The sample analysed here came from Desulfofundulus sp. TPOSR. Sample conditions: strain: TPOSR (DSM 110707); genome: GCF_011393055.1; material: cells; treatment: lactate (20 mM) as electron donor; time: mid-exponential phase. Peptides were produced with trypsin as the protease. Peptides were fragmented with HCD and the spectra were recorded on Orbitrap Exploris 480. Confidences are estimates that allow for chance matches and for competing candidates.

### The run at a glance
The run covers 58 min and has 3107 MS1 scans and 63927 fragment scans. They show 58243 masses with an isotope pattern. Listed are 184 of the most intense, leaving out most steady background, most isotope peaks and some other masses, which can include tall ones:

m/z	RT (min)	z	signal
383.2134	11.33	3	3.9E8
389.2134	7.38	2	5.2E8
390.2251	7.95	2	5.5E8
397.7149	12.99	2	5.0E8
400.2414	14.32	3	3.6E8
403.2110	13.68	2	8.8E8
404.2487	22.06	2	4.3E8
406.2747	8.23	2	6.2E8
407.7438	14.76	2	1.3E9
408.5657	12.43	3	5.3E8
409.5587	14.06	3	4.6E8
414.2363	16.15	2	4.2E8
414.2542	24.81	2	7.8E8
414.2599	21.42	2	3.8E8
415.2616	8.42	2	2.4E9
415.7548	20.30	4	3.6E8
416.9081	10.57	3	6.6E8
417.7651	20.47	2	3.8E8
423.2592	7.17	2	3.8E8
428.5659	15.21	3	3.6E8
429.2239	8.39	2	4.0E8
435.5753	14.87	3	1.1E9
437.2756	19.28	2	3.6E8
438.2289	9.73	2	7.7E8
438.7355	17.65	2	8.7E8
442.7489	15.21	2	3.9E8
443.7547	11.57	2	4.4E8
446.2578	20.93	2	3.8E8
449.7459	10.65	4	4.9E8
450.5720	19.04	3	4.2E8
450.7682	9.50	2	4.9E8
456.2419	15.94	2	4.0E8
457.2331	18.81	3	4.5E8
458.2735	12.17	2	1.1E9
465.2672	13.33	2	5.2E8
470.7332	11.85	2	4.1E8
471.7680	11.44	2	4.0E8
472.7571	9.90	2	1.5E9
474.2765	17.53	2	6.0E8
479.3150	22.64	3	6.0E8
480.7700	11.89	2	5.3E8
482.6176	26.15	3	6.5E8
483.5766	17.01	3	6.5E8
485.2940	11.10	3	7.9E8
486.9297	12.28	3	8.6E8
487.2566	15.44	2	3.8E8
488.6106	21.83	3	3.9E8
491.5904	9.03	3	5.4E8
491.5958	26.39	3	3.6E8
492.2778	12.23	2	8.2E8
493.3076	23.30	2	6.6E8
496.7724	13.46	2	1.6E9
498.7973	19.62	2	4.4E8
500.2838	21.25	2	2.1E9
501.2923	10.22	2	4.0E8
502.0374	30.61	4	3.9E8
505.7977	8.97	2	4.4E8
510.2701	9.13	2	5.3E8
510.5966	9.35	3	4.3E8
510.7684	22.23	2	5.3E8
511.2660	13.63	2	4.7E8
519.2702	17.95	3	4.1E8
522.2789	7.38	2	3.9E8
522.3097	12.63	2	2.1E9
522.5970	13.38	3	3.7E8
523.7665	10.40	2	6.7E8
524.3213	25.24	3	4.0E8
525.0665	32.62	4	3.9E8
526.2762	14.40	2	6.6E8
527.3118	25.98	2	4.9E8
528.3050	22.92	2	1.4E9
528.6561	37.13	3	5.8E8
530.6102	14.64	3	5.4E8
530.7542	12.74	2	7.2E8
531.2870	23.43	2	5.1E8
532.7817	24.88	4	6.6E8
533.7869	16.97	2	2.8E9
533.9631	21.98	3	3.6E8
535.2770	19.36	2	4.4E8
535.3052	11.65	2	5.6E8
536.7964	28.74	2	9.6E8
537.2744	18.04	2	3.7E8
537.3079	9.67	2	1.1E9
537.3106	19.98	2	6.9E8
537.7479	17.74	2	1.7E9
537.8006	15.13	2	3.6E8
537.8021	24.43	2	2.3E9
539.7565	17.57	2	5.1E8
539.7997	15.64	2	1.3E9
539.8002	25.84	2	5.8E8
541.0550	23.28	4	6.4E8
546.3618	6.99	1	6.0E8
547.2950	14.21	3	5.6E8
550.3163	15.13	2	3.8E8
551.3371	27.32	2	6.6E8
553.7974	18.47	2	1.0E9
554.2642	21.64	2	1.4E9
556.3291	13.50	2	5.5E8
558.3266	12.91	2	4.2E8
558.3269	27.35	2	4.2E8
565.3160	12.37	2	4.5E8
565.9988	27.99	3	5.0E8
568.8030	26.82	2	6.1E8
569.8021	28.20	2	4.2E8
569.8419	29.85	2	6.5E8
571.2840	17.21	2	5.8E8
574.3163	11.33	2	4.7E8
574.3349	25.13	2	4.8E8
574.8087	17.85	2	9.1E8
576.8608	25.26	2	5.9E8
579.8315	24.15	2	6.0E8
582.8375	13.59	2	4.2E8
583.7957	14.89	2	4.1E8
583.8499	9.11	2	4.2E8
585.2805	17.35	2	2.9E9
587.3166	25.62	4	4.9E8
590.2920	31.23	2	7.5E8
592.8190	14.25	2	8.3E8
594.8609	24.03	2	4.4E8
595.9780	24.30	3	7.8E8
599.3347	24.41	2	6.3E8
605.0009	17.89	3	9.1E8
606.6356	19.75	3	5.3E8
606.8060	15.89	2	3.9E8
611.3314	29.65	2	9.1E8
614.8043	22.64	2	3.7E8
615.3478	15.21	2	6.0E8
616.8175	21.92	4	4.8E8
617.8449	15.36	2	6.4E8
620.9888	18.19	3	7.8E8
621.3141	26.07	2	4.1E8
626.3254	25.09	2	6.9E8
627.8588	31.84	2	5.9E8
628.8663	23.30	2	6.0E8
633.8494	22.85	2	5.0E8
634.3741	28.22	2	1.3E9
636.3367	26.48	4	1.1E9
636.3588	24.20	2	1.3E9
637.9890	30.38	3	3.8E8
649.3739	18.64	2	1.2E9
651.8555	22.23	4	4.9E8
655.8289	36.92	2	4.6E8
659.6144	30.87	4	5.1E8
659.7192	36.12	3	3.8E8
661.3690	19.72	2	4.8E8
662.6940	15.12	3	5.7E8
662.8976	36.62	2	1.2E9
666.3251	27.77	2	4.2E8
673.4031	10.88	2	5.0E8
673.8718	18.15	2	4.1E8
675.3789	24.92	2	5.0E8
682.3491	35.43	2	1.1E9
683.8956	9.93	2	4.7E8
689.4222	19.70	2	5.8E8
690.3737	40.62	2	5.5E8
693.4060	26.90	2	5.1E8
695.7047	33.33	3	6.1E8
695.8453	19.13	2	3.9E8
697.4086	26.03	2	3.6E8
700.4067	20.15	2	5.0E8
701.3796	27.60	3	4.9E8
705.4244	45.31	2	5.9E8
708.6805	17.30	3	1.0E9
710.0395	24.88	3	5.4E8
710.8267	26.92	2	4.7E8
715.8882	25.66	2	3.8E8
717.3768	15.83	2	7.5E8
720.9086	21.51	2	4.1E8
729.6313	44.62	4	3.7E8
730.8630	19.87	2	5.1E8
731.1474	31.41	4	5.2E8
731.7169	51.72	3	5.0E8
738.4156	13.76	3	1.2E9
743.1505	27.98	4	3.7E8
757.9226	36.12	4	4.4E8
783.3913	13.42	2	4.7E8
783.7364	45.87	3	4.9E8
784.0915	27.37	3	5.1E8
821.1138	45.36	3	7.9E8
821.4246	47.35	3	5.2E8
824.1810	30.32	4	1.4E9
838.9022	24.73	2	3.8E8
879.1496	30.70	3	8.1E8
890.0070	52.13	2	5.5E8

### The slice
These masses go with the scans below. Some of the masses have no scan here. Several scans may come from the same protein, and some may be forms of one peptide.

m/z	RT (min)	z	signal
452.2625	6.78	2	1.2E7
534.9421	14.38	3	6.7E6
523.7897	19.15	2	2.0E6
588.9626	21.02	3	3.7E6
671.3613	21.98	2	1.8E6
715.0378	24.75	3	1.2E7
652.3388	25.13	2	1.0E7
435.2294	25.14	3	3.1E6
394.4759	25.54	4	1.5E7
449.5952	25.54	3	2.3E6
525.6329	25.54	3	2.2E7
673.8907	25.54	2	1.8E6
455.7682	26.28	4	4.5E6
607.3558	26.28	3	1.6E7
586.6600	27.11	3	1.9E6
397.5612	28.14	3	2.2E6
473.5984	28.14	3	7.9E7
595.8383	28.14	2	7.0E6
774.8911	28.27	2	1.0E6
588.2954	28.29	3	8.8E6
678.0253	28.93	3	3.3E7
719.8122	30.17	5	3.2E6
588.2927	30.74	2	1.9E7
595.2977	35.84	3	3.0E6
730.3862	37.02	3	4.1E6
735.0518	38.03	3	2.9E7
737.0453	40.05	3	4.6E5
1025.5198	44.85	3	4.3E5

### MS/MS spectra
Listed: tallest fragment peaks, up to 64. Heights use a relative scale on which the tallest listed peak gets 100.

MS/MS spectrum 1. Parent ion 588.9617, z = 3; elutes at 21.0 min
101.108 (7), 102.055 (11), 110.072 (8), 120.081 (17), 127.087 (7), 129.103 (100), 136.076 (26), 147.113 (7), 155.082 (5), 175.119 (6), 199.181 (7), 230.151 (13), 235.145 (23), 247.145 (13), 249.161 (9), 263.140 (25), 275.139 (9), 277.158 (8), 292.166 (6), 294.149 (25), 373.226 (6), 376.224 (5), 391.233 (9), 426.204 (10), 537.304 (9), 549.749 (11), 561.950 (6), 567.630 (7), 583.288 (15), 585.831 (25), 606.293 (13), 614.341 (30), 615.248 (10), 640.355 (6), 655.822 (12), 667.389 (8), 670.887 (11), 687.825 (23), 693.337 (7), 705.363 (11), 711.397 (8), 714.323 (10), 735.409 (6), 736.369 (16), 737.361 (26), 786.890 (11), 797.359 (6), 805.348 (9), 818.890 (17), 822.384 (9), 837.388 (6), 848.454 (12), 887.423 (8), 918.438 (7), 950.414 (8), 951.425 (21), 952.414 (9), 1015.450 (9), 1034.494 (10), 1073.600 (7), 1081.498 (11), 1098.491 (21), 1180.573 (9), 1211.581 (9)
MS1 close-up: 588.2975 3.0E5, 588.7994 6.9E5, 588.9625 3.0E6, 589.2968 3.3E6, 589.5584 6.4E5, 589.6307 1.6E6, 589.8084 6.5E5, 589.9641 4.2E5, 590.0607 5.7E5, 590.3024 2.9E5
Peak assignments:
147.113: y1
294.149: y2
693.337: y6
822.384: y7
951.425: y8
1098.491: y9
549.749: y9 2+
1211.581: y10
606.293: y10 2+
687.825: y11 2+
737.361: y12 2+
818.890: y13 2+
292.166: b2
391.233: b3
667.389: b5
736.369: b12 2+
129.103: y1-H2O
230.151: y2-CH4SO
805.348: y7-NH3
887.423: y8-CH4SO
1034.494: y9-CH4SO
655.822: y11-CH4SO 2+
705.363: y12-CH4SO 2+
786.890: y13-CH4SO 2+
275.139: b2-NH3
373.226: b3-H2O
101.108: a1
567.630: parent-CH4SO 3+
583.288: parent-NH3 3+
376.224: internal VYL
426.204: internal YVY
102.055: imm. E
120.081: imm. F
136.076: imm. Y
Possible peptides:
#1 KYVYLFEEGRADM[Oxidation]K (firm)
From: Pyruvate, phosphate dikinase (SAMN02745219_00017, A0A1M6A5N3, Desulfofundulus thermosubterraneus)

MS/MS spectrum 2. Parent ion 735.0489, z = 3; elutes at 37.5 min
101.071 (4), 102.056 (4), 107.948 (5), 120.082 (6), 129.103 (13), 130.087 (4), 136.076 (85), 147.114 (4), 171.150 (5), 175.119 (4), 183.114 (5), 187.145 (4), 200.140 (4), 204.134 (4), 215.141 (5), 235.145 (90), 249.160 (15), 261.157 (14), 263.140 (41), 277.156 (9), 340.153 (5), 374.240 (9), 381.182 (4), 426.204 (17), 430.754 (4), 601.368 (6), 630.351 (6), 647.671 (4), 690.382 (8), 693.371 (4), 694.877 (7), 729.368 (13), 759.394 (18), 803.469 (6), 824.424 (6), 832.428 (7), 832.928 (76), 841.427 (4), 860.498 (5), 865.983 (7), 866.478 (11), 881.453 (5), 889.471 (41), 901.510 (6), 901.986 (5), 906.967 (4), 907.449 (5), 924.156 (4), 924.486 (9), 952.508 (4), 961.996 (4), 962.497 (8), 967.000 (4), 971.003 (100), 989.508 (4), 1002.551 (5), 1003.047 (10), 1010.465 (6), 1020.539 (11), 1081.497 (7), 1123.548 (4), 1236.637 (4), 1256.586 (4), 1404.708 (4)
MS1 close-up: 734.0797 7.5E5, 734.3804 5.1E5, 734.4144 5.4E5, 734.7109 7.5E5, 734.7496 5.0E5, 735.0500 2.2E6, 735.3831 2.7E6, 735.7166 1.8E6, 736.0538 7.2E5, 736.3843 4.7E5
Peak assignments:
147.114: y1
204.134: y2
261.157: y3
374.240: y4
601.368: y6
860.498: y8
430.754: y8 2+
630.351: y12 2+
694.877: y13 2+
759.394: y14 2+
832.928: y15 2+
889.471: y16 2+
971.003: y17 2+
647.671: y17 3+
1020.539: y18 2+
263.140: b2
426.204: b3
129.103: y1-H2O
130.087: y1-NH3
961.996: y17-H2O 2+
962.497: y17-NH3 2+
235.145: a2
729.368: parent-NH3 3+
249.160: internal YL-CO
277.156: internal YL
102.056: imm. E
120.082: imm. F
136.076: imm. Y
Possible peptides:
#1 YVYLFEEGRADMKNLLGGK (firm)
From: Pyruvate, phosphate dikinase (SAMN02745219_00017, A0A1M6A5N3, Desulfofundulus thermosubterraneus)

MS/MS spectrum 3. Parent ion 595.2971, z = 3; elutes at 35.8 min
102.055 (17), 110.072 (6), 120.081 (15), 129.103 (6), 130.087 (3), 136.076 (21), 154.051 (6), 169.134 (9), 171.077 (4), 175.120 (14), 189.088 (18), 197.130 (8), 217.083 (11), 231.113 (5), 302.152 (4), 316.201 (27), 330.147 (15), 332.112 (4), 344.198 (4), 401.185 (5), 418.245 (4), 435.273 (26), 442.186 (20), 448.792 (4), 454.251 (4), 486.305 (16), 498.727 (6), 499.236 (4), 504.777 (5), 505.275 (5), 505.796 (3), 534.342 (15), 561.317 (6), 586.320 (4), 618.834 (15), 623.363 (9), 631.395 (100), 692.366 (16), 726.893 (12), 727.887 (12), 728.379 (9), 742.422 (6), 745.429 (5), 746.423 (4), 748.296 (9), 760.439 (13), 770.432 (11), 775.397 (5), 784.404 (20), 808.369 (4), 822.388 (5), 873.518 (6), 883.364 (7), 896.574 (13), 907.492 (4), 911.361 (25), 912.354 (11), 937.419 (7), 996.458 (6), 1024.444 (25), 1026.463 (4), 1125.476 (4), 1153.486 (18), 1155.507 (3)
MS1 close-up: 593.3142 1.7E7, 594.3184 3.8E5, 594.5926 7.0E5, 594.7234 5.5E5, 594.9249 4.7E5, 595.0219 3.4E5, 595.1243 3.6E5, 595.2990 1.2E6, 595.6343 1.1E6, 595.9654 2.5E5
Peak assignments:
175.120: y1
435.273: y3
534.342: y4
631.395: y5
316.201: y5 2+
760.439: y6
873.518: y7
726.893: y11 2+
784.404: y12 2+
217.083: b2
332.112: b3
748.296: b6
911.361: b7
1024.444: b8
1153.486: b9
418.245: y3-NH3
742.422: y6-H2O
775.397: y12-H2O 2+
189.088: a2
883.364: a7
169.134: internal PV-CO
197.130: internal PV
344.198: internal PVF
102.055: imm. E
120.081: imm. F
136.076: imm. Y
Possible peptides:
#1 SEDMREYLEPVFIR (firm)
From: Thymidylate synthase (SAMN02745219_02458, A0A1M6IZ61, Desulfofundulus thermosubterraneus)

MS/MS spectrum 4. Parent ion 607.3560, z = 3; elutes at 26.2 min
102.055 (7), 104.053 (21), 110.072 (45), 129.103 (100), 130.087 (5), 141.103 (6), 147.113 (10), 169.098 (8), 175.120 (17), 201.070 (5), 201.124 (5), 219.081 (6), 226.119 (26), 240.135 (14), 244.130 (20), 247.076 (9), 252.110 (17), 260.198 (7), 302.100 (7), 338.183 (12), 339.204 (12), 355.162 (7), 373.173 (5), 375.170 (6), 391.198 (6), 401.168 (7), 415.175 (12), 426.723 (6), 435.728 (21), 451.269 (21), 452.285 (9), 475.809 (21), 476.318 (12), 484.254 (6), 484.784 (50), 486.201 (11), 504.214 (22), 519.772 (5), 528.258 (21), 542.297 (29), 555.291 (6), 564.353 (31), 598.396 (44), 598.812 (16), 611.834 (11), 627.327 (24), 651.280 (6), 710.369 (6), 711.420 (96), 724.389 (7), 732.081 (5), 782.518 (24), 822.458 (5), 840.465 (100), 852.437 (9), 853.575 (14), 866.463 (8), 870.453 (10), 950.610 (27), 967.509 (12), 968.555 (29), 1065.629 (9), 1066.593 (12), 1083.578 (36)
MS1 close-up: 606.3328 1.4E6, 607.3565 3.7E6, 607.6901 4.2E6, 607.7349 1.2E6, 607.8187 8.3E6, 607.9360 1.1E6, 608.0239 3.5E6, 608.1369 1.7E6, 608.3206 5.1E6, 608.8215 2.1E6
Peak assignments:
147.113: y1
260.198: y2
598.396: y5
782.518: y7
950.610: y9
475.809: y9 2+
1065.629: y10
252.110: b2
415.175: b3
528.258: b4
627.327: b5
870.453: b7
435.728: b7 2+
967.509: b8
484.254: b8 2+
519.772: b9 2+
555.291: b10 2+
611.834: b11 2+
724.389: b13 2+
129.103: y1-H2O
130.087: y1-NH3
852.437: b7-H2O
426.723: b7-H2O 2+
240.135: internal PAA
339.204: internal LPQ
355.162: internal DPAA
391.198: internal NYL
452.285: internal LPQI
110.072: imm. H
Possible peptides:
#1 HNYLVKDPAALPQIIK (firm)
From: Acetolactate synthase (SAMN02745219_01101, A0A1M6E5D1, Desulfofundulus thermosubterraneus)

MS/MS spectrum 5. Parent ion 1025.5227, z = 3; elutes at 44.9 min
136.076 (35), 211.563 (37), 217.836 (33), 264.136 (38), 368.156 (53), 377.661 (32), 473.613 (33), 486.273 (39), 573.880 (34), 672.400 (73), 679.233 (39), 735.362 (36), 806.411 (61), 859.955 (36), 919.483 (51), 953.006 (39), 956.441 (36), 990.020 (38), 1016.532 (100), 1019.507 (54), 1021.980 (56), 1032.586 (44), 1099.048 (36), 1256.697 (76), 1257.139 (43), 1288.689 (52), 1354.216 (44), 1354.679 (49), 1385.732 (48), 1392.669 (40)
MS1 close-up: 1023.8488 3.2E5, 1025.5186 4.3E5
Peak assignments: nothing assigned
Possible peptides: no peptide assigned

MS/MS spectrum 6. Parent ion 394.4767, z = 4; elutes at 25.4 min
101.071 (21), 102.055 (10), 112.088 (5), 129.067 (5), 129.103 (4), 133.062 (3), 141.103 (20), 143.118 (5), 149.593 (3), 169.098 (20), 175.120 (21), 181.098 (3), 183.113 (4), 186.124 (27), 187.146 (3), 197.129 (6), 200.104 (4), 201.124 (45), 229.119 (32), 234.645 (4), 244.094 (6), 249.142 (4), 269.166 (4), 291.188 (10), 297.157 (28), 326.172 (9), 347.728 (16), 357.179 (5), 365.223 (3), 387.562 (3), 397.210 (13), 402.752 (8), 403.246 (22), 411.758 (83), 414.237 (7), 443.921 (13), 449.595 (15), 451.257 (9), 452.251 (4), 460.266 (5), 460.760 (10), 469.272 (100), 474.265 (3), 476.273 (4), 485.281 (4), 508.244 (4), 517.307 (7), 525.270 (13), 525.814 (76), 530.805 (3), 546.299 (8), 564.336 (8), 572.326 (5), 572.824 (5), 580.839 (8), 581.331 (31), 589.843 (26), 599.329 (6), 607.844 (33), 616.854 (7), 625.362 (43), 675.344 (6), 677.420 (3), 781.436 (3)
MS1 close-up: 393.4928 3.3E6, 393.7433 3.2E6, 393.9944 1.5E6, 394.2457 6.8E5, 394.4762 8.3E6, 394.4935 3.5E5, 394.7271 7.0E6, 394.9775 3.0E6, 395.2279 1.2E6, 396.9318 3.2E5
Peak assignments:
175.120: y1
234.645: y3 2+
291.188: y4 2+
347.728: y5 2+
411.758: y6 2+
469.272: y7 2+
525.814: y8 2+
589.843: y9 2+
625.362: y10 2+
449.595: y11 3+
229.119: b2
326.172: b3
397.210: b4
525.270: b5
451.257: y3-NH3
564.336: y4-NH3
677.420: y5-NH3
403.246: y6-NH3 2+
460.266: y7-H2O 2+
460.760: y7-NH3 2+
580.839: y9-H2O 2+
581.331: y9-NH3 2+
616.854: y10-NH3 2+
508.244: b5-NH3
201.124: a2
141.103: internal PA-CO
169.098: internal PA
200.104: internal AQ
244.094: internal DQ
297.157: internal PAQ
357.179: internal QLD
101.071: imm. Q
102.055: imm. E
112.088: imm. R-NH3
Possible peptides:
#1 VEPAQLDQLLHRR (firm)
From: Pyruvate, phosphate dikinase (SAMN02745219_00017, A0A1M6A5N3, Desulfofundulus thermosubterraneus)

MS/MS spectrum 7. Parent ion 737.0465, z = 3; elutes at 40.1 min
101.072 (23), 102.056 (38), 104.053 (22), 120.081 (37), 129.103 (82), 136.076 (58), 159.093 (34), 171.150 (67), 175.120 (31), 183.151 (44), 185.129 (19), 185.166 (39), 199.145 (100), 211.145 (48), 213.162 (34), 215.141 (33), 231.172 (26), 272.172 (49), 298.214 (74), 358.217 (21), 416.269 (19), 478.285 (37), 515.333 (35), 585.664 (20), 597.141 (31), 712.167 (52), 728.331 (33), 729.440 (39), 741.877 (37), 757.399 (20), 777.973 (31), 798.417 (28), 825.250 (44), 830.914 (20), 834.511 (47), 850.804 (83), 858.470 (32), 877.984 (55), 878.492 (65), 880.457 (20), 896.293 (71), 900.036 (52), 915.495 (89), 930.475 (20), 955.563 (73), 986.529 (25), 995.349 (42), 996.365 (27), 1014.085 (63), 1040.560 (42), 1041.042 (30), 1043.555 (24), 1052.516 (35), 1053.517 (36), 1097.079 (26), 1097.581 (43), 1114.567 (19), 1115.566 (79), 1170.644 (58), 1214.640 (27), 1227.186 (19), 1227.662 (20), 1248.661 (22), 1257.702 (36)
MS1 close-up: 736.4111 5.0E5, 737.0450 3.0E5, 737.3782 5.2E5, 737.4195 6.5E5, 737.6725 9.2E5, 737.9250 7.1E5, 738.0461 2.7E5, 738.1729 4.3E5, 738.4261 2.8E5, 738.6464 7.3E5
Peak assignments:
175.120: y1
416.269: y4
515.333: y5
729.440: y7
858.470: y8
915.495: y9
1043.555: y10
1040.560: y19 2+
102.056: a1
215.141: a2
101.072: imm. Q
136.076: imm. Y
Possible peptides:
#1 ELYGEYLLNAQGEDVVAGIR (tentative)
#2 ELYGEYLINAQGEDVVAGIR (tentative)
From: Pyruvate, phosphate dikinase (SAMN02745219_00017, A0A1M6A5N3, Desulfofundulus thermosubterraneus)

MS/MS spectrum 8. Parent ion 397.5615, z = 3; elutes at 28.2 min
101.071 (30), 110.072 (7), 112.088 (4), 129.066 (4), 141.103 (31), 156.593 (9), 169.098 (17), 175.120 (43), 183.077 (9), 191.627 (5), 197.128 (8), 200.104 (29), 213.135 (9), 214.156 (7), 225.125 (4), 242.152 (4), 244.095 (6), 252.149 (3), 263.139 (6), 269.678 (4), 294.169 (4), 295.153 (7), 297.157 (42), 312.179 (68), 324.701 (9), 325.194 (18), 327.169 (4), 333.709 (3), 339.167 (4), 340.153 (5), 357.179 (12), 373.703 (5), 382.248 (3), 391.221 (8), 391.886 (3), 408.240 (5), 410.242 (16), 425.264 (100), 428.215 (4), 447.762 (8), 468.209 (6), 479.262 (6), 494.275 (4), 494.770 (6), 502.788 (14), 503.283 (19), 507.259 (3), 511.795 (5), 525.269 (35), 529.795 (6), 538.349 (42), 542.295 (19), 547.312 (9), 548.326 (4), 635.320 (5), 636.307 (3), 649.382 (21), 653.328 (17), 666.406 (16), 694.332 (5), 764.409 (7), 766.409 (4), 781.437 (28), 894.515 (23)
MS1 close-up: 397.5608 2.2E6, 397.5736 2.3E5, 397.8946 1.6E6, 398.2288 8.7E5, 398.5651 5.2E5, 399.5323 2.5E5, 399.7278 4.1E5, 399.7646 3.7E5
Peak assignments:
175.120: y1
312.179: y2
156.593: y2 2+
425.264: y3
213.135: y3 2+
538.349: y4
269.678: y4 2+
666.406: y5
333.709: y5 2+
781.437: y6
391.221: y6 2+
894.515: y7
447.762: y7 2+
511.795: y8 2+
547.312: y9 2+
169.098: b2
297.157: b3
410.242: b4
525.269: b5
653.328: b6
766.409: b7
294.169: y2-H2O
295.153: y2-NH3
408.240: y3-NH3
649.382: y5-NH3
325.194: y5-NH3 2+
764.409: y6-NH3
502.788: y8-H2O 2+
503.283: y8-NH3 2+
507.259: b5-H2O
635.320: b6-H2O
636.307: b6-NH3
141.103: a2
382.248: a4
391.886: parent-NH3 3+
200.104: internal AQ
214.156: internal QL-CO
242.152: internal QL
244.095: internal DQ
357.179: internal QLD
428.215: internal AQLD
101.071: imm. Q
110.072: imm. H
112.088: imm. R-NH3
Possible peptides:
#1 PAQLDQLLHR (firm)
From: Pyruvate, phosphate dikinase (SAMN02745219_00017, A0A1M6A5N3, Desulfofundulus thermosubterraneus)

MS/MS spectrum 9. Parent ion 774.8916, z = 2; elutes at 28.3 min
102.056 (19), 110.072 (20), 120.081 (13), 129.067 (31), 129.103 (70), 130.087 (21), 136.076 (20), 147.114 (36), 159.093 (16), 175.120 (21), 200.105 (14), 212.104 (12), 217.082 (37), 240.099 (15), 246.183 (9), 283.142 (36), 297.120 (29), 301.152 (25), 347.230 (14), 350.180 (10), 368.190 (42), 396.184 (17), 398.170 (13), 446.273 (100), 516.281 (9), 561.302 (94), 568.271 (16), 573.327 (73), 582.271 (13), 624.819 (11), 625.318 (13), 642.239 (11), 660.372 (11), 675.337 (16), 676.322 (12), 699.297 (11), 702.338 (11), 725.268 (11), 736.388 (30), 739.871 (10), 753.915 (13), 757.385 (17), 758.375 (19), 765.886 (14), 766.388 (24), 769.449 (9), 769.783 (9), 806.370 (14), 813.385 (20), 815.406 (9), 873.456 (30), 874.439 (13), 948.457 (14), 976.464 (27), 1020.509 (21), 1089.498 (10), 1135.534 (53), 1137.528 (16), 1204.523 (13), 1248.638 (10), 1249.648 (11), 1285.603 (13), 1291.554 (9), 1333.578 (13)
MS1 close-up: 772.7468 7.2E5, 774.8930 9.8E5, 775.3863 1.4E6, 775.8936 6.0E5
Peak assignments:
147.114: y1
246.183: y2
347.230: y3
573.327: y5
736.388: y6
873.456: y7
1020.509: y8
1135.534: y9
568.271: y9 2+
1248.638: y10
624.819: y10 2+
675.337: y11 2+
129.067: b2
200.105: b3
301.152: b4
676.322: b7
813.385: b8
976.464: b9
129.103: y1-H2O
130.087: y1-NH3
702.338: y12-NH3 2+
283.142: b4-H2O
1285.603: b12-H2O
948.457: a9
765.886: parent-H2O 2+
766.388: parent-NH3 2+
102.056: imm. E
110.072: imm. H
120.081: imm. F
136.076: imm. Y
625.318: y10 2+ isotope
1249.648: y10 isotope
Possible peptides:
#1 AGATIDFHYPETVK (firm)
From: Acetolactate synthase (SAMN02745219_01101, A0A1M6E5D1, Desulfofundulus thermosubterraneus)

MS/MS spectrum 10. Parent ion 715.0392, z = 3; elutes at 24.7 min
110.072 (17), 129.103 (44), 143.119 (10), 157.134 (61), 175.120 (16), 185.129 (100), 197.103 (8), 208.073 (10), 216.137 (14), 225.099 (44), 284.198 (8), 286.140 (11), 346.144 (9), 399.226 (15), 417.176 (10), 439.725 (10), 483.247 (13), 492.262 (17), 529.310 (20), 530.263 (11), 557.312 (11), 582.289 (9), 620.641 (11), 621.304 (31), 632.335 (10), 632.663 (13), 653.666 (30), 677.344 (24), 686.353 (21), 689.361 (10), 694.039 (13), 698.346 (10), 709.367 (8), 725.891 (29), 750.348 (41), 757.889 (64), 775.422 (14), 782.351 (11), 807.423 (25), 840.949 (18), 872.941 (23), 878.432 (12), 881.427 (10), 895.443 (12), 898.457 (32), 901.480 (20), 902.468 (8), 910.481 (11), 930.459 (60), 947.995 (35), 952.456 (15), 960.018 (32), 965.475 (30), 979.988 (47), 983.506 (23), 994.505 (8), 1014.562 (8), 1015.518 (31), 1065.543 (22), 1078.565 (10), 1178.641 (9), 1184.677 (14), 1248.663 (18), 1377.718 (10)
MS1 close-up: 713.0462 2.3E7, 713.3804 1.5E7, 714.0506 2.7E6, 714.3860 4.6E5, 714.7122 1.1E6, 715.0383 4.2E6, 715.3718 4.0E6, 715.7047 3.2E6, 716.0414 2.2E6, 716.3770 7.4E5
Peak assignments:
175.120: y1
185.129: b2
284.198: b3
399.226: b4
530.263: b5
895.443: b8
952.456: b9
1065.543: b10
157.134: a2
286.140: internal AVD
346.144: internal VDM
110.072: imm. H
Possible peptides:
#1 IAVDMVHEGLISKEEAIMR at M+2 (good)
From: Pyruvate, phosphate dikinase (SAMN02745219_00017, A0A1M6A5N3, Desulfofundulus thermosubterraneus)

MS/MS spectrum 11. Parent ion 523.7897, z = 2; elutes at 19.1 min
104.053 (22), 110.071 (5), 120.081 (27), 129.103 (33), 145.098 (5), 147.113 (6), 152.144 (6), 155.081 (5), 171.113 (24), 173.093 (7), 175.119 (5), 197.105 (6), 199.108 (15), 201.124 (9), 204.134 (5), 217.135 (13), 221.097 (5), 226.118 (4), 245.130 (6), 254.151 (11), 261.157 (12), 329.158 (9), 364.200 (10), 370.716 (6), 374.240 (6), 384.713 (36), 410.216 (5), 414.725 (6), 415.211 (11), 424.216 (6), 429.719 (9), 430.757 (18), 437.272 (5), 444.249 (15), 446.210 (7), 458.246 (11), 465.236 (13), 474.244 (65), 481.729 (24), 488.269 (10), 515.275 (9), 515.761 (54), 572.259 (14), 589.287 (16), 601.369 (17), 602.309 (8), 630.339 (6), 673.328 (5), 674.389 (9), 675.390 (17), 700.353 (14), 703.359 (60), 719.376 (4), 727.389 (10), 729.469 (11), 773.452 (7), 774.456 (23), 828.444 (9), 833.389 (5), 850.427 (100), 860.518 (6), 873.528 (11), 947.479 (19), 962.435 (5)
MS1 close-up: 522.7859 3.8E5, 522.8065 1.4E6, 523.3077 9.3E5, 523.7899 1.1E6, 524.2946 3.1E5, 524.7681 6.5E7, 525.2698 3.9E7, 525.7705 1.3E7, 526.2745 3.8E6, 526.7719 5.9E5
Against scan 2, the neutral mass is about 1156.56 Da lighter. Shared peaks include scan 2's y1, y2, y3, y4, y6, y8 and y8 2+.
Peak assignments:
147.113: y1
204.134: y2
261.157: y3
374.240: y4
601.369: y6
729.469: y7
860.518: y8
430.757: y8 2+
488.269: y9 2+
446.210: b4
673.328: b6
129.103: y1-H2O
384.713: b7-H2O 2+
515.275: parent-NH3 2+
104.053: imm. M
Possible peptides:
#1 ADMKNLLGGK (firm)
From: Pyruvate, phosphate dikinase (SAMN02745219_00017, A0A1M6A5N3, Desulfofundulus thermosubterraneus)

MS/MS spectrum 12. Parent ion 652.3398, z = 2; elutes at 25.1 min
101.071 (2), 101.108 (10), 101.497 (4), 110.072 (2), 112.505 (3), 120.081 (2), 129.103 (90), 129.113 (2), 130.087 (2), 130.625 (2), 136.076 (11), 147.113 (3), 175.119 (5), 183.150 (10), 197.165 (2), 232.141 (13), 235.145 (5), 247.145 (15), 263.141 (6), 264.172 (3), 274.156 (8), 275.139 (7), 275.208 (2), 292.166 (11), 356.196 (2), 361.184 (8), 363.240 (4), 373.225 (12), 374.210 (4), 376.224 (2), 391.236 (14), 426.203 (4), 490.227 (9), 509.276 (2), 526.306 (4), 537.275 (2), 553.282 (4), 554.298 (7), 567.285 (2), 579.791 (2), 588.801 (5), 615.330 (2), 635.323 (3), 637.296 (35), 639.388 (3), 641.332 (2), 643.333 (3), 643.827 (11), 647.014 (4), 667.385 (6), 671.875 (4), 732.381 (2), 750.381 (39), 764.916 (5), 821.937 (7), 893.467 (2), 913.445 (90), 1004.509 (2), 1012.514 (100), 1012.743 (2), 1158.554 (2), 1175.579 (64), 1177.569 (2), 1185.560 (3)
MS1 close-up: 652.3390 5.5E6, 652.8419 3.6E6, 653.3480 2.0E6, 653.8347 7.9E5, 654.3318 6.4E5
Against scan 1, this peptide measures about 461.20 Da lighter. Shared peaks include scan 1's b2, b3 and b5. Moved by the same mass: scan 1's y6 to 232.141 (y2 here), y7 to 361.184 (y3 here), y8 to 490.227 (y4 here), y9 to 637.296 (y5 here), y10 to 750.381 (y6 here).
Peak assignments:
175.119: y1
232.141: y2
361.184: y3
490.227: y4
637.296: y5
750.381: y6
913.445: y7
1012.514: y8
1175.579: y9
292.166: b2
391.236: b3
554.298: b4
667.385: b5
1158.554: y9-NH3
274.156: b2-H2O
275.139: b2-NH3
373.225: b3-H2O
374.210: b3-NH3
537.275: b4-NH3
101.108: a1
264.172: a2
363.240: a3
526.306: a4
639.388: a5
643.333: parent-H2O 2+
643.827: parent-NH3 2+
235.145: internal YV-CO
263.141: internal YV
376.224: internal VYL
426.203: internal YVY
120.081: imm. F
129.113: imm. R
136.076: imm. Y
Possible peptides:
#1 KYVYLFEEGR (firm)
From: Pyruvate, phosphate dikinase (SAMN02745219_00017, A0A1M6A5N3, Desulfofundulus thermosubterraneus)

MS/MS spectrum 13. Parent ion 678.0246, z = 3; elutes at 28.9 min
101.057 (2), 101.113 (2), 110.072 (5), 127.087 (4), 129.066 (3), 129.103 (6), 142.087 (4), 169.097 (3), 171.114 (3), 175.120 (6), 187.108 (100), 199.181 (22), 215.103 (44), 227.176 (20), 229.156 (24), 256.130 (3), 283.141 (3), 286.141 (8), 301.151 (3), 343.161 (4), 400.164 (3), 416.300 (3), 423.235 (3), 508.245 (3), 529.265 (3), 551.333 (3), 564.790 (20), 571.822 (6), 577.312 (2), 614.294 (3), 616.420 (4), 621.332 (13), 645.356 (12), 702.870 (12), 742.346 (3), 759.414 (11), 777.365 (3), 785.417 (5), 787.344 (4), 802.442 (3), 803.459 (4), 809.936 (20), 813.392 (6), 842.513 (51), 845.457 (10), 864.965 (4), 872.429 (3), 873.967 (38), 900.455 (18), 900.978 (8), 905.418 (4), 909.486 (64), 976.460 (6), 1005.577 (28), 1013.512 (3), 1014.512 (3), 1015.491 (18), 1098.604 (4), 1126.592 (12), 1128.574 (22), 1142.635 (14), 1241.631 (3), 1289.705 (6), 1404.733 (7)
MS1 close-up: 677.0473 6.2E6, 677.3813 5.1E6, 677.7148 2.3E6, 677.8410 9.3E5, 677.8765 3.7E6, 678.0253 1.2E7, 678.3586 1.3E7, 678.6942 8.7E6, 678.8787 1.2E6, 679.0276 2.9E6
Peak assignments:
175.120: y1
416.300: y3
616.420: y5
842.513: y7
1005.577: y8
1142.635: y9
571.822: y9 2+
1289.705: y10
645.356: y10 2+
1404.733: y11
702.870: y11 2+
759.414: y12 2+
809.936: y13 2+
845.457: y14 2+
873.967: y15 2+
909.486: y16 2+
215.103: b2
286.141: b3
343.161: b4
864.965: y15-H2O 2+
900.978: y16-NH3 2+
187.108: a2
129.066: internal AG
171.114: internal VA
301.151: internal AGAT
400.164: internal DFH
110.072: imm. H
Possible peptides:
#1 DVAGATIDFHYPETVKLR (firm)
From: Acetolactate synthase (SAMN02745219_01101, A0A1M6E5D1, Desulfofundulus thermosubterraneus)

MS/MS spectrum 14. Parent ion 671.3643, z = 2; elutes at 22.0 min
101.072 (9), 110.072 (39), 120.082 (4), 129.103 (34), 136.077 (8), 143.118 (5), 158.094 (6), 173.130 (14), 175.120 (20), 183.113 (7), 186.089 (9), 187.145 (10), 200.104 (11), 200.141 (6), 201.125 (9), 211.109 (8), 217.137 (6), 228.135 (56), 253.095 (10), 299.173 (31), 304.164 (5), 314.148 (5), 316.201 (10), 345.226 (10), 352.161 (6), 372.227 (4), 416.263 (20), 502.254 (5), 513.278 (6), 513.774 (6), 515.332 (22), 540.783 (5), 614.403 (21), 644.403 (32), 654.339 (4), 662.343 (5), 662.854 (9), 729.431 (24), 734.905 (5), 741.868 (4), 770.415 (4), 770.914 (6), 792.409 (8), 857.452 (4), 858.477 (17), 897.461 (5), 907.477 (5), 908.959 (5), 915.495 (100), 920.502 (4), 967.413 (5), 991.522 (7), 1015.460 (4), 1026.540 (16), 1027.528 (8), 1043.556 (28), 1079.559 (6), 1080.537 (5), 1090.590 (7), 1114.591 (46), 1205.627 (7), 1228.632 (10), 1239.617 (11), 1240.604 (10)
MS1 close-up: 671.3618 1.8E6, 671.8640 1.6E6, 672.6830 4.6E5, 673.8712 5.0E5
Peak assignments:
175.120: y1
345.226: y3
416.263: y4
515.332: y5
614.403: y6
729.431: y7
858.477: y8
915.495: y9
1043.556: y10
1114.591: y11
1228.632: y12
228.135: b2
299.173: b3
158.094: y1-NH3
1026.540: y10-NH3
513.278: y10-H2O 2+
513.774: y10-NH3 2+
211.109: b2-NH3
200.141: a2
662.854: parent-NH3 2+
186.089: internal NA
200.104: internal AQ
314.148: internal NAQ
101.072: imm. Q
Possible peptides:
#1 LNAQGEDVVAGIR (tentative)
#2 INAQGEDVVAGIR (tentative)
From: Pyruvate, phosphate dikinase (SAMN02745219_00017, A0A1M6A5N3, Desulfofundulus thermosubterraneus)

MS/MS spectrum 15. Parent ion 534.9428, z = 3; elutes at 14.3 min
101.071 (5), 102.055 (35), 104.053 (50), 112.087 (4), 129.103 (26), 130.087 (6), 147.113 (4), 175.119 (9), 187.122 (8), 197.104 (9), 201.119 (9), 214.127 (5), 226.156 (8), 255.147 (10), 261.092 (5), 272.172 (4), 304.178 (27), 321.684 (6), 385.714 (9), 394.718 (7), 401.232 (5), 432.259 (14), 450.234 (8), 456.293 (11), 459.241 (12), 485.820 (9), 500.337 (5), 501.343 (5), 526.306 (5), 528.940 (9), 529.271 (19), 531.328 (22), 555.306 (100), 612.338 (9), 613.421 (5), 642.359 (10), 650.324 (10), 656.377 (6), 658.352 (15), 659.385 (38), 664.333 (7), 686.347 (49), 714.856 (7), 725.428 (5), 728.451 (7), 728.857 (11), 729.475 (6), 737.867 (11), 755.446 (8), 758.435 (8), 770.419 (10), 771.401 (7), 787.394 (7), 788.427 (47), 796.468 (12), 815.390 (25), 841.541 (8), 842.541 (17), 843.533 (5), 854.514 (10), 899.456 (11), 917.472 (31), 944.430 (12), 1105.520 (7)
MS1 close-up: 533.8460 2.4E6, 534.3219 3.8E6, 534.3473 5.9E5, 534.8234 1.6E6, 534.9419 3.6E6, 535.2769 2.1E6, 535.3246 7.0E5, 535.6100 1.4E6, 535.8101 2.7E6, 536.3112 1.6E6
Peak assignments:
147.113: y1
432.259: y3
531.328: y4
659.385: y5
788.427: y6
394.718: y6 2+
917.472: y7
459.241: y7 2+
650.324: y11 2+
304.178: b2
401.232: b3
201.119: b3 2+
555.306: b5
686.347: b6
815.390: b7
944.430: b8
664.333: b11 2+
728.857: b12 2+
129.103: y1-H2O
130.087: y1-NH3
642.359: y5-NH3
321.684: y5-NH3 2+
770.419: y6-H2O
771.401: y6-NH3
385.714: y6-H2O 2+
899.456: y7-H2O
450.234: y7-H2O 2+
714.856: y12-H2O 2+
658.352: a6
787.394: a7
528.940: parent-H2O 3+
529.271: parent-NH3 3+
261.092: internal ME
101.071: imm. Q
102.055: imm. E
104.053: imm. M
112.087: imm. R-NH3
Possible peptides:
#1 RFPPGMEEQVREK (firm)
From: Pyruvate, phosphate dikinase (SAMN02745219_00017, A0A1M6A5N3, Desulfofundulus thermosubterraneus)

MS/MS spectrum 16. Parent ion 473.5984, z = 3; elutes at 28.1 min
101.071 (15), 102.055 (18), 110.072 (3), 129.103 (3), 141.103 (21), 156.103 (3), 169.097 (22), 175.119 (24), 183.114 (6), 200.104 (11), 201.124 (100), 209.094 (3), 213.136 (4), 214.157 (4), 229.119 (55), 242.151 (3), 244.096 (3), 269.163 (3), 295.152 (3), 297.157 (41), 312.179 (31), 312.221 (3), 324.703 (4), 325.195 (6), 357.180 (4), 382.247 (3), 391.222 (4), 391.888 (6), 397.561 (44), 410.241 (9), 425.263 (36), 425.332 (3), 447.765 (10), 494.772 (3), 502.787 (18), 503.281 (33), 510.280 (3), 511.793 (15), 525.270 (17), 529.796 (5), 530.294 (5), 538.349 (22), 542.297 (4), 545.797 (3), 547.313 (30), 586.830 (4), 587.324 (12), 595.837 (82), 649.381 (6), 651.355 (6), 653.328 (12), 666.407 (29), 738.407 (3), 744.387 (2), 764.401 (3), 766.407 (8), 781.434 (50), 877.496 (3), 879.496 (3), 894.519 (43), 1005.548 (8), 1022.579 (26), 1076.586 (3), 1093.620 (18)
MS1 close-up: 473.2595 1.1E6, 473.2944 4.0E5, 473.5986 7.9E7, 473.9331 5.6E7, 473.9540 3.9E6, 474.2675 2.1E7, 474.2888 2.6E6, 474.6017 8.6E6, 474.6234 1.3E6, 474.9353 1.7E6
Relative to scan 6, this peptide measures about 156.10 Da lighter. Shared peaks include that scan's b2, b5 and y1. Shifted by that mass, divided by the ion's charge: scan 6's y4 2+ to 213.136 (y3 2+ here), y7 2+ to 391.222 (y6 2+ here), y8 2+ to 447.765 (y7 2+ here), y9 2+ to 511.793 (y8 2+ here), y10 2+ to 547.313 (y9 2+ here).
Peak assignments:
175.119: y1
312.179: y2
425.263: y3
213.136: y3 2+
538.349: y4
666.407: y5
781.434: y6
391.222: y6 2+
894.519: y7
447.765: y7 2+
1022.579: y8
511.793: y8 2+
1093.620: y9
547.313: y9 2+
595.837: y10 2+
397.561: y10 3+
229.119: b2
525.270: b5
295.152: y2-NH3
649.381: y5-NH3
325.195: y5-NH3 2+
877.496: y7-NH3
1005.548: y8-NH3
502.787: y8-H2O 2+
503.281: y8-NH3 2+
1076.586: y9-NH3
586.830: y10-H2O 2+
587.324: y10-NH3 2+
651.355: y11-H2O 2+
201.124: a2
141.103: internal PA-CO
169.097: internal PA
200.104: internal AQ
214.157: internal QL-CO
242.151: internal QL
244.096: internal DQ
297.157: internal PAQ
357.180: internal QLD
410.241: internal PAQL
653.328: internal PAQLDQ
101.071: imm. Q
102.055: imm. E
110.072: imm. H
Possible peptides:
#1 VEPAQLDQLLHR (firm)
From: Pyruvate, phosphate dikinase (SAMN02745219_00017, A0A1M6A5N3, Desulfofundulus thermosubterraneus)

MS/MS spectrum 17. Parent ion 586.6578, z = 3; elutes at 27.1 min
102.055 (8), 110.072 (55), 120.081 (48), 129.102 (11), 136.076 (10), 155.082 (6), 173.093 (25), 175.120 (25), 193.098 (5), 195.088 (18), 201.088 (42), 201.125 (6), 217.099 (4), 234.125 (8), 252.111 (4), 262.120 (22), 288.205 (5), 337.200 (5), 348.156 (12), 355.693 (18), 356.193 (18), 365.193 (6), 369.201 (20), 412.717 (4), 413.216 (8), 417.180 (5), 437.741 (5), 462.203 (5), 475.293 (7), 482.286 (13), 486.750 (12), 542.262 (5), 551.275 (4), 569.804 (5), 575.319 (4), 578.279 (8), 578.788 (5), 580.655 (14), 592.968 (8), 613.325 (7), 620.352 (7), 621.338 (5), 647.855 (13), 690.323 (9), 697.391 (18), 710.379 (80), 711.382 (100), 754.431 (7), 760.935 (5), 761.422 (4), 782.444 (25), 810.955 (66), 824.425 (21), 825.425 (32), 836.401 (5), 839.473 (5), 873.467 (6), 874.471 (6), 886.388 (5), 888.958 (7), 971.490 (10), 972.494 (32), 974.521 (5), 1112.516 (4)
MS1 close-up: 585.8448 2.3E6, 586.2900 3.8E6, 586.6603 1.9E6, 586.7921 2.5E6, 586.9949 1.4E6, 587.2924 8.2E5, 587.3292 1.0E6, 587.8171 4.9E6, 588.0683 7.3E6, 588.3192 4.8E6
Peak assignments:
175.120: y1
369.201: y3
482.286: y4
613.325: y5
710.379: y6
355.693: y6 2+
824.425: y7
412.717: y7 2+
971.490: y8
542.262: y9-NH3 2+
102.055: imm. E
110.072: imm. H
120.081: imm. F
356.193: y6 2+ isotope
413.216: y7 2+ isotope
711.382: y6 isotope
825.425: y7 isotope
972.494: y8 isotope
Possible peptides:
#1 KVRALSEFNPMLGHR at M+3 (firm)
From: a variant or close relative of Pyruvate, phosphate dikinase (SAMN02745219_00017, A0A1M6A5N3, Desulfofundulus thermosubterraneus)

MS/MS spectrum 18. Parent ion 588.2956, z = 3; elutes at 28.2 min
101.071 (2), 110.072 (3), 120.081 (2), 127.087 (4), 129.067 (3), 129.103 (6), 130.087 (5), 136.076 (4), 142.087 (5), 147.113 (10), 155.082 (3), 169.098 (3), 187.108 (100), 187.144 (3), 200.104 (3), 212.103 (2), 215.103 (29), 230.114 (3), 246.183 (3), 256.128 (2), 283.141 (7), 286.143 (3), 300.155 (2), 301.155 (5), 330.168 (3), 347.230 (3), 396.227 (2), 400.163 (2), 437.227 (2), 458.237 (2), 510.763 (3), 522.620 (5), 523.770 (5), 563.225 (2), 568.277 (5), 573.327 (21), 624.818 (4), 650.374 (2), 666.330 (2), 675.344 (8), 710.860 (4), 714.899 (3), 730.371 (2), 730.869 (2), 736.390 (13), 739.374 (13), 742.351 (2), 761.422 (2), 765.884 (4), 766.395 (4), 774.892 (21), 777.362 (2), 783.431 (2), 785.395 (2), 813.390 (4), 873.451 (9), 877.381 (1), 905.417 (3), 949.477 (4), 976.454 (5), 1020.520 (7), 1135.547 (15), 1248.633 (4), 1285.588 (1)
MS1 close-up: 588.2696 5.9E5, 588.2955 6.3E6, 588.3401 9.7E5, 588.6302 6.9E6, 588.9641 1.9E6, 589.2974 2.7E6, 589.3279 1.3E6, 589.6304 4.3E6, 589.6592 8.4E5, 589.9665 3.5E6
Compared with scan 9, the neutral mass is about 214.10 Da heavier. The two peak together, so the shorter may have broken off the longer in the ion source. Recurring here: that scan's y6, y7, y8, y9, y9 2+, y10, y10 2+ and y11 2+.
Peak assignments:
147.113: y1
246.183: y2
347.230: y3
573.327: y5
736.390: y6
873.451: y7
437.227: y7 2+
1020.520: y8
510.763: y8 2+
1135.547: y9
568.277: y9 2+
1248.633: y10
624.818: y10 2+
675.344: y11 2+
710.860: y12 2+
739.374: y13 2+
774.892: y14 2+
215.103: b2
286.143: b3
129.103: y1-H2O
130.087: y1-NH3
730.371: y13-H2O 2+
765.884: y14-H2O 2+
187.108: a2
101.071: internal AG-CO
129.067: internal AG
200.104: internal AGA
212.103: internal GAT-H2O
230.114: internal GAT
301.155: internal AGAT
330.168: internal TID
400.163: internal DFH
563.225: internal DFHY
110.072: imm. H
120.081: imm. F
136.076: imm. Y
730.869: y13-H2O 2+ isotope
Possible peptides:
#1 DVAGATIDFHYPETVK (firm)
From: Acetolactate synthase (SAMN02745219_01101, A0A1M6E5D1, Desulfofundulus thermosubterraneus)

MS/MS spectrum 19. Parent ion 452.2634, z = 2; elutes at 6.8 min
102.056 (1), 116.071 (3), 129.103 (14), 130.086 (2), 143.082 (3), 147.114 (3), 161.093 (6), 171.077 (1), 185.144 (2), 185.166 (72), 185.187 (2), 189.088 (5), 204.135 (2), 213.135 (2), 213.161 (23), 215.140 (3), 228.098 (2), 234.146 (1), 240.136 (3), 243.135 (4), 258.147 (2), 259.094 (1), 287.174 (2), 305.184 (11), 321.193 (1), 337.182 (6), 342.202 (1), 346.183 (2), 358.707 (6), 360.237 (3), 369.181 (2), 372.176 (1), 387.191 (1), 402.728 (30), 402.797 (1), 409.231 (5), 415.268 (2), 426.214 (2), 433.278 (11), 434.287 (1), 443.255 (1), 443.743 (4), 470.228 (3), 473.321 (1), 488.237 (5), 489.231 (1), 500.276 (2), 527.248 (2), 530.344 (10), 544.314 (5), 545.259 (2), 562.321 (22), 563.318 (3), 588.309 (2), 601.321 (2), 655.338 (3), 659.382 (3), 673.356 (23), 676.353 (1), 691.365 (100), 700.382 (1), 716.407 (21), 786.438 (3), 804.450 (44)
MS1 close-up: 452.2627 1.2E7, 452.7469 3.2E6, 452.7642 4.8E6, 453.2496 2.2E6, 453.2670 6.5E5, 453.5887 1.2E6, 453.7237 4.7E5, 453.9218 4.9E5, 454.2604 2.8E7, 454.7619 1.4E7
Peak assignments:
147.114: y1
204.135: y2
305.184: y3
433.278: y4
562.321: y5
691.365: y6
346.183: y6 2+
804.450: y7
402.728: y7 2+
213.161: b2
342.202: b3
129.103: y1-H2O
130.086: y1-NH3
287.174: y3-H2O
415.268: y4-H2O
544.314: y5-H2O
673.356: y6-H2O
337.182: y6-H2O 2+
786.438: y7-H2O
185.166: a2
443.255: parent-H2O 2+
215.140: internal LE-CO
240.136: internal EK-H2O
243.135: internal LE
258.147: internal EK
259.094: internal EE
369.181: internal EEK-H2O
372.176: internal LEE
387.191: internal EEK
488.237: internal EEKT
500.276: internal LEEK
102.056: imm. E
Possible peptides:
#1 VLEEKTGK (firm)
From: Pyruvate, phosphate dikinase (SAMN02745219_00017, A0A1M6A5N3, Desulfofundulus thermosubterraneus)

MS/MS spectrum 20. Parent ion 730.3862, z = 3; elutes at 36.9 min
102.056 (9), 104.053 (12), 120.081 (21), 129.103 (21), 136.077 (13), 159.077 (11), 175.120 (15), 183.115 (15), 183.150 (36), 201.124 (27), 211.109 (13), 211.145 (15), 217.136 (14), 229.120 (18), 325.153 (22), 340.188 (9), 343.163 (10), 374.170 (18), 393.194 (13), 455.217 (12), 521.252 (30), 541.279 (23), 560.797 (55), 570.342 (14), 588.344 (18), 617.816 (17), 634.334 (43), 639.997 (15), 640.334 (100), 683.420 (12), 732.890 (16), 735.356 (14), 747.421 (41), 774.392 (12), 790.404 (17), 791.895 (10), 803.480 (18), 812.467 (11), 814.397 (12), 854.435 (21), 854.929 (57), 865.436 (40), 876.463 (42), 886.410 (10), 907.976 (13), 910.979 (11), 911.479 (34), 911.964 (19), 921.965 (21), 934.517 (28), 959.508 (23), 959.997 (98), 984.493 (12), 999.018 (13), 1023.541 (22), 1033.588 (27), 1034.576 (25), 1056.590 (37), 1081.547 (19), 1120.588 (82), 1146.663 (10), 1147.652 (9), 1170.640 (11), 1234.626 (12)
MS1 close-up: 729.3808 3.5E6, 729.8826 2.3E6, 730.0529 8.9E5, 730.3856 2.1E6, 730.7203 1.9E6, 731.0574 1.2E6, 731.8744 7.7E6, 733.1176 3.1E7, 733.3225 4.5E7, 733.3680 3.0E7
Peak assignments:
175.120: y1
588.344: y5
803.480: y7
934.517: y8
1033.588: y9
1146.663: y10
854.435: y15 2+
910.979: y16 2+
959.508: y17 2+
639.997: y17 3+
159.077: b2
570.342: y5-H2O
999.018: b19-H2O 2+
102.056: imm. E
104.053: imm. M
Possible peptides:
#1 TGIPLEDGEMIVMSKSLNVR (good)
From: Thymidylate synthase (SAMN02745219_02458, A0A1M6IZ61, Desulfofundulus thermosubterraneus)

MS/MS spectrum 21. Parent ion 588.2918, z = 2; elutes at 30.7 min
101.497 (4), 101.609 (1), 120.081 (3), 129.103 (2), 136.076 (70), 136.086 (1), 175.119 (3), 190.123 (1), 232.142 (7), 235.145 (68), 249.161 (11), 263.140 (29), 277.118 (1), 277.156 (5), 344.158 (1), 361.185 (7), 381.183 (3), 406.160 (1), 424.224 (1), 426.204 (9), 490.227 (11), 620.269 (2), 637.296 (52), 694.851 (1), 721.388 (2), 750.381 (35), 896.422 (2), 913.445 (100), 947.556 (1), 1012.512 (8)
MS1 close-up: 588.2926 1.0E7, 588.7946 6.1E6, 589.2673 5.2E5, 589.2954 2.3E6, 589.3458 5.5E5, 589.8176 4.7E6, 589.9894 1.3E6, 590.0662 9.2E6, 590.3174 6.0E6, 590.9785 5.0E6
Relative to scan 12, this peptide measures about 128.10 Da lighter. Recurring here: scan 12's y1, y2, y3, y4, y5, y6, y7 and y8. Moved by the same mass: scan 12's b3 to 263.140 (b2 here), b4 to 426.204 (b3 here).
Peak assignments:
175.119: y1
232.142: y2
361.185: y3
490.227: y4
637.296: y5
750.381: y6
913.445: y7
1012.512: y8
263.140: b2
426.204: b3
344.158: y3-NH3
620.269: y5-NH3
896.422: y7-NH3
235.145: a2
249.161: internal YL-CO
277.118: internal FE
277.156: internal YL
406.160: internal FEE
424.224: internal YLF
120.081: imm. F
136.076: imm. Y
Possible peptides:
#1 YVYLFEEGR (firm)
From: Pyruvate, phosphate dikinase (SAMN02745219_00017, A0A1M6A5N3, Desulfofundulus thermosubterraneus)

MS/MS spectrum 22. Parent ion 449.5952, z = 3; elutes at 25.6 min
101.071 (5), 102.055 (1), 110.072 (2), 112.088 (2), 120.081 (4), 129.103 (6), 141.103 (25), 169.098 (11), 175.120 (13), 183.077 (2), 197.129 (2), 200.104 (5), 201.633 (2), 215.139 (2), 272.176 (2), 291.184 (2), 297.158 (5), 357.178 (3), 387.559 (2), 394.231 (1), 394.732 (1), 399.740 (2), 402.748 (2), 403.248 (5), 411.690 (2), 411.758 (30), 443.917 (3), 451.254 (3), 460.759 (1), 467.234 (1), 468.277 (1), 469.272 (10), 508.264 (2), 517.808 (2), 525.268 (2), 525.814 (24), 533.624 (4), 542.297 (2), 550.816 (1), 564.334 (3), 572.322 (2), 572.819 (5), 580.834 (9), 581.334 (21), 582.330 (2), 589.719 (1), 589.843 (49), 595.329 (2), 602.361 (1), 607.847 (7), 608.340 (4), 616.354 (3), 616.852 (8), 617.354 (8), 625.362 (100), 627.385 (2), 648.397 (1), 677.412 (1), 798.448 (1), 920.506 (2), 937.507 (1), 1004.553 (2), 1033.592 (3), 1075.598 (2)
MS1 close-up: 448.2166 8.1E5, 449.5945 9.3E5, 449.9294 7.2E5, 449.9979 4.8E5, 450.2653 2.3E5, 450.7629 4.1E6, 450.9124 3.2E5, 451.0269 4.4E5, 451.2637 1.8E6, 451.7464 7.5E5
Against scan 8, the neutral mass is about 156.10 Da heavier. The peaks in common include scan 8's b2, b3, b5 and y1. Shifted by that mass, divided by the ion's charge: that scan's y2 to 468.277 (y3 here), y3 2+ to 291.184 (y4 2+ here), y5 2+ to 411.758 (y6 2+ here), y6 2+ to 469.272 (y7 2+ here), y7 2+ to 525.814 (y8 2+ here).
Peak assignments:
175.120: y1
468.277: y3
291.184: y4 2+
411.758: y6 2+
469.272: y7 2+
525.814: y8 2+
589.843: y9 2+
625.362: y10 2+
169.098: b2
297.158: b3
525.268: b5
451.254: y3-NH3
564.334: y4-NH3
403.248: y6-NH3 2+
920.506: y7-NH3
460.759: y7-NH3 2+
1033.592: y8-NH3
580.834: y9-H2O 2+
581.334: y9-NH3 2+
616.354: y10-H2O 2+
616.852: y10-NH3 2+
141.103: a2
443.917: parent-NH3 3+
200.104: internal AQ
357.178: internal QLD
101.071: imm. Q
110.072: imm. H
112.088: imm. R-NH3
617.354: y10-NH3 2+ isotope
Possible peptides:
#1 PAQLDQLLHRR (firm)
From: Pyruvate, phosphate dikinase (SAMN02745219_00017, A0A1M6A5N3, Desulfofundulus thermosubterraneus)

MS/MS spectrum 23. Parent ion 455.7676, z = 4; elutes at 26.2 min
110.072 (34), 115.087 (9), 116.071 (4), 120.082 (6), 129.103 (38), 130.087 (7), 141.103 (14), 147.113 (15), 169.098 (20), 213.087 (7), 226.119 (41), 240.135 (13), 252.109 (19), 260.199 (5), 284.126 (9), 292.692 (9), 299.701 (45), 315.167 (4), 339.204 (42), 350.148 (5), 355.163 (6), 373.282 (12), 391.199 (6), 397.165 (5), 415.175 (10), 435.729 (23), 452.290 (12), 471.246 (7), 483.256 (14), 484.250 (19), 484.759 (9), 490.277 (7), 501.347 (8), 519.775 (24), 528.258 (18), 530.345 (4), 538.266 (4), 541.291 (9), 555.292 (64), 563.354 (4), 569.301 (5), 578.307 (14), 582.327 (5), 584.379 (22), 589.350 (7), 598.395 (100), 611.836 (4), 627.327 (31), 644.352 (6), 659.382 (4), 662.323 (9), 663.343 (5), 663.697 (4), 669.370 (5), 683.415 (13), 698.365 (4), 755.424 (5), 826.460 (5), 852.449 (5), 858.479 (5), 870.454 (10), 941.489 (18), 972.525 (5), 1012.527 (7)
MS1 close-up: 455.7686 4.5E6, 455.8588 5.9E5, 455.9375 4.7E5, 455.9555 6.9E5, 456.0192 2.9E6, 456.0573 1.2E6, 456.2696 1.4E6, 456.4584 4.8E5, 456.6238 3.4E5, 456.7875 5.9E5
The same neutral mass as scan 4, in a different charge state and at about the same time. Shared peaks include that scan's b7 2+, b8 2+, b9 2+, b10 2+, b11 2+, y1, y2 and y5.
Peak assignments:
147.113: y1
260.199: y2
373.282: y3
501.347: y4
598.395: y5
299.701: y5 2+
252.109: b2
415.175: b3
528.258: b4
627.327: b5
755.424: b6
870.454: b7
435.729: b7 2+
484.250: b8 2+
519.775: b9 2+
555.292: b10 2+
611.836: b11 2+
129.103: y1-H2O
130.087: y1-NH3
397.165: b3-H2O
852.449: b7-H2O
141.103: internal PA-CO
169.098: internal PA
213.087: internal DP
226.119: internal PQ
240.135: internal PAA
284.126: internal DPA
339.204: internal LPQ
355.163: internal DPAA
391.199: internal NYL
452.290: internal LPQI
110.072: imm. H
Possible peptides:
#1 HNYLVKDPAALPQIIK (firm)
From: Acetolactate synthase (SAMN02745219_01101, A0A1M6E5D1, Desulfofundulus thermosubterraneus)

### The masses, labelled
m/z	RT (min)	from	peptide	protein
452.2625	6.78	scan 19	VLEEKTGK	Pyruvate, phosphate dikinase (A0A1M6A5N3)
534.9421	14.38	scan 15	RFPPGMEEQVREK	Pyruvate, phosphate dikinase (A0A1M6A5N3)
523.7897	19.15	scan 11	ADMKNLLGGK	Pyruvate, phosphate dikinase (A0A1M6A5N3)
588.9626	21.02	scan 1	KYVYLFEEGRADM[Oxidation]K	Pyruvate, phosphate dikinase (A0A1M6A5N3)
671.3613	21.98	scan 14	LNAQGEDVVAGIR (I or L uncertain)	Pyruvate, phosphate dikinase (A0A1M6A5N3)
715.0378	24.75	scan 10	IAVDMVHEGLISKEEAIMR at M+2	Pyruvate, phosphate dikinase (A0A1M6A5N3)
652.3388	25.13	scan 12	KYVYLFEEGR	Pyruvate, phosphate dikinase (A0A1M6A5N3)
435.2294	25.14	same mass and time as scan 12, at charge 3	KYVYLFEEGR	Pyruvate, phosphate dikinase (A0A1M6A5N3)
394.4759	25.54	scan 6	VEPAQLDQLLHRR	Pyruvate, phosphate dikinase (A0A1M6A5N3)
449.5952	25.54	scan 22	PAQLDQLLHRR	Pyruvate, phosphate dikinase (A0A1M6A5N3)
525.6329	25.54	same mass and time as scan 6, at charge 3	VEPAQLDQLLHRR	Pyruvate, phosphate dikinase (A0A1M6A5N3)
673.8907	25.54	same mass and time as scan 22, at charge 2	PAQLDQLLHRR	Pyruvate, phosphate dikinase (A0A1M6A5N3)
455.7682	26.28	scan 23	HNYLVKDPAALPQIIK	Acetolactate synthase (A0A1M6E5D1)
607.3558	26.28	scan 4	HNYLVKDPAALPQIIK	Acetolactate synthase (A0A1M6E5D1)
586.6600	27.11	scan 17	KVRALSEFNPMLGHR at M+3	a variant or close relative of Pyruvate, phosphate dikinase (A0A1M6A5N3)
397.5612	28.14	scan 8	PAQLDQLLHR	Pyruvate, phosphate dikinase (A0A1M6A5N3)
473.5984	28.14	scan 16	VEPAQLDQLLHR	Pyruvate, phosphate dikinase (A0A1M6A5N3)
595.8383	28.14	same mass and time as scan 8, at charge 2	PAQLDQLLHR	Pyruvate, phosphate dikinase (A0A1M6A5N3)
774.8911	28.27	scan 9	AGATIDFHYPETVK	Acetolactate synthase (A0A1M6E5D1)
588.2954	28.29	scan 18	DVAGATIDFHYPETVK	Acetolactate synthase (A0A1M6E5D1)
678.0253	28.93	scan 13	DVAGATIDFHYPETVKLR	Acetolactate synthase (A0A1M6E5D1)
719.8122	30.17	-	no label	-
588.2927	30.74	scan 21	YVYLFEEGR	Pyruvate, phosphate dikinase (A0A1M6A5N3)
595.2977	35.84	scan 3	SEDMREYLEPVFIR	Thymidylate synthase (A0A1M6IZ61)
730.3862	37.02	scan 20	TGIPLEDGEMIVMSKSLNVR	Thymidylate synthase (A0A1M6IZ61)
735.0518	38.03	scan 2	YVYLFEEGRADMKNLLGGK	Pyruvate, phosphate dikinase (A0A1M6A5N3)
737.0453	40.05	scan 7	ELYGEYLLNAQGEDVVAGIR (I or L uncertain)	Pyruvate, phosphate dikinase (A0A1M6A5N3)
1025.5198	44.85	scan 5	no label	-

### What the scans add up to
- Scans 1, 2, 6, 7, 8, 10, 11, 12, 14, 15, 16, 17, 19, 21 and 22: 15 peptides of Pyruvate, phosphate dikinase (SAMN02745219_00017, A0A1M6A5N3, Desulfofundulus thermosubterraneus) or of its close relatives.
- Scans 3 and 20: 2 peptides of Thymidylate synthase (SAMN02745219_02458, A0A1M6IZ61, Desulfofundulus thermosubterraneus). These scans cover residues 2-15 and 216-235 of its 248 residues.
- Scans 4, 9, 13, 18 and 23: 4 peptides of Acetolactate synthase (SAMN02745219_01101, A0A1M6E5D1, Desulfofundulus thermosubterraneus). These scans cover residues 126-141 and 162-179 of its 554 residues.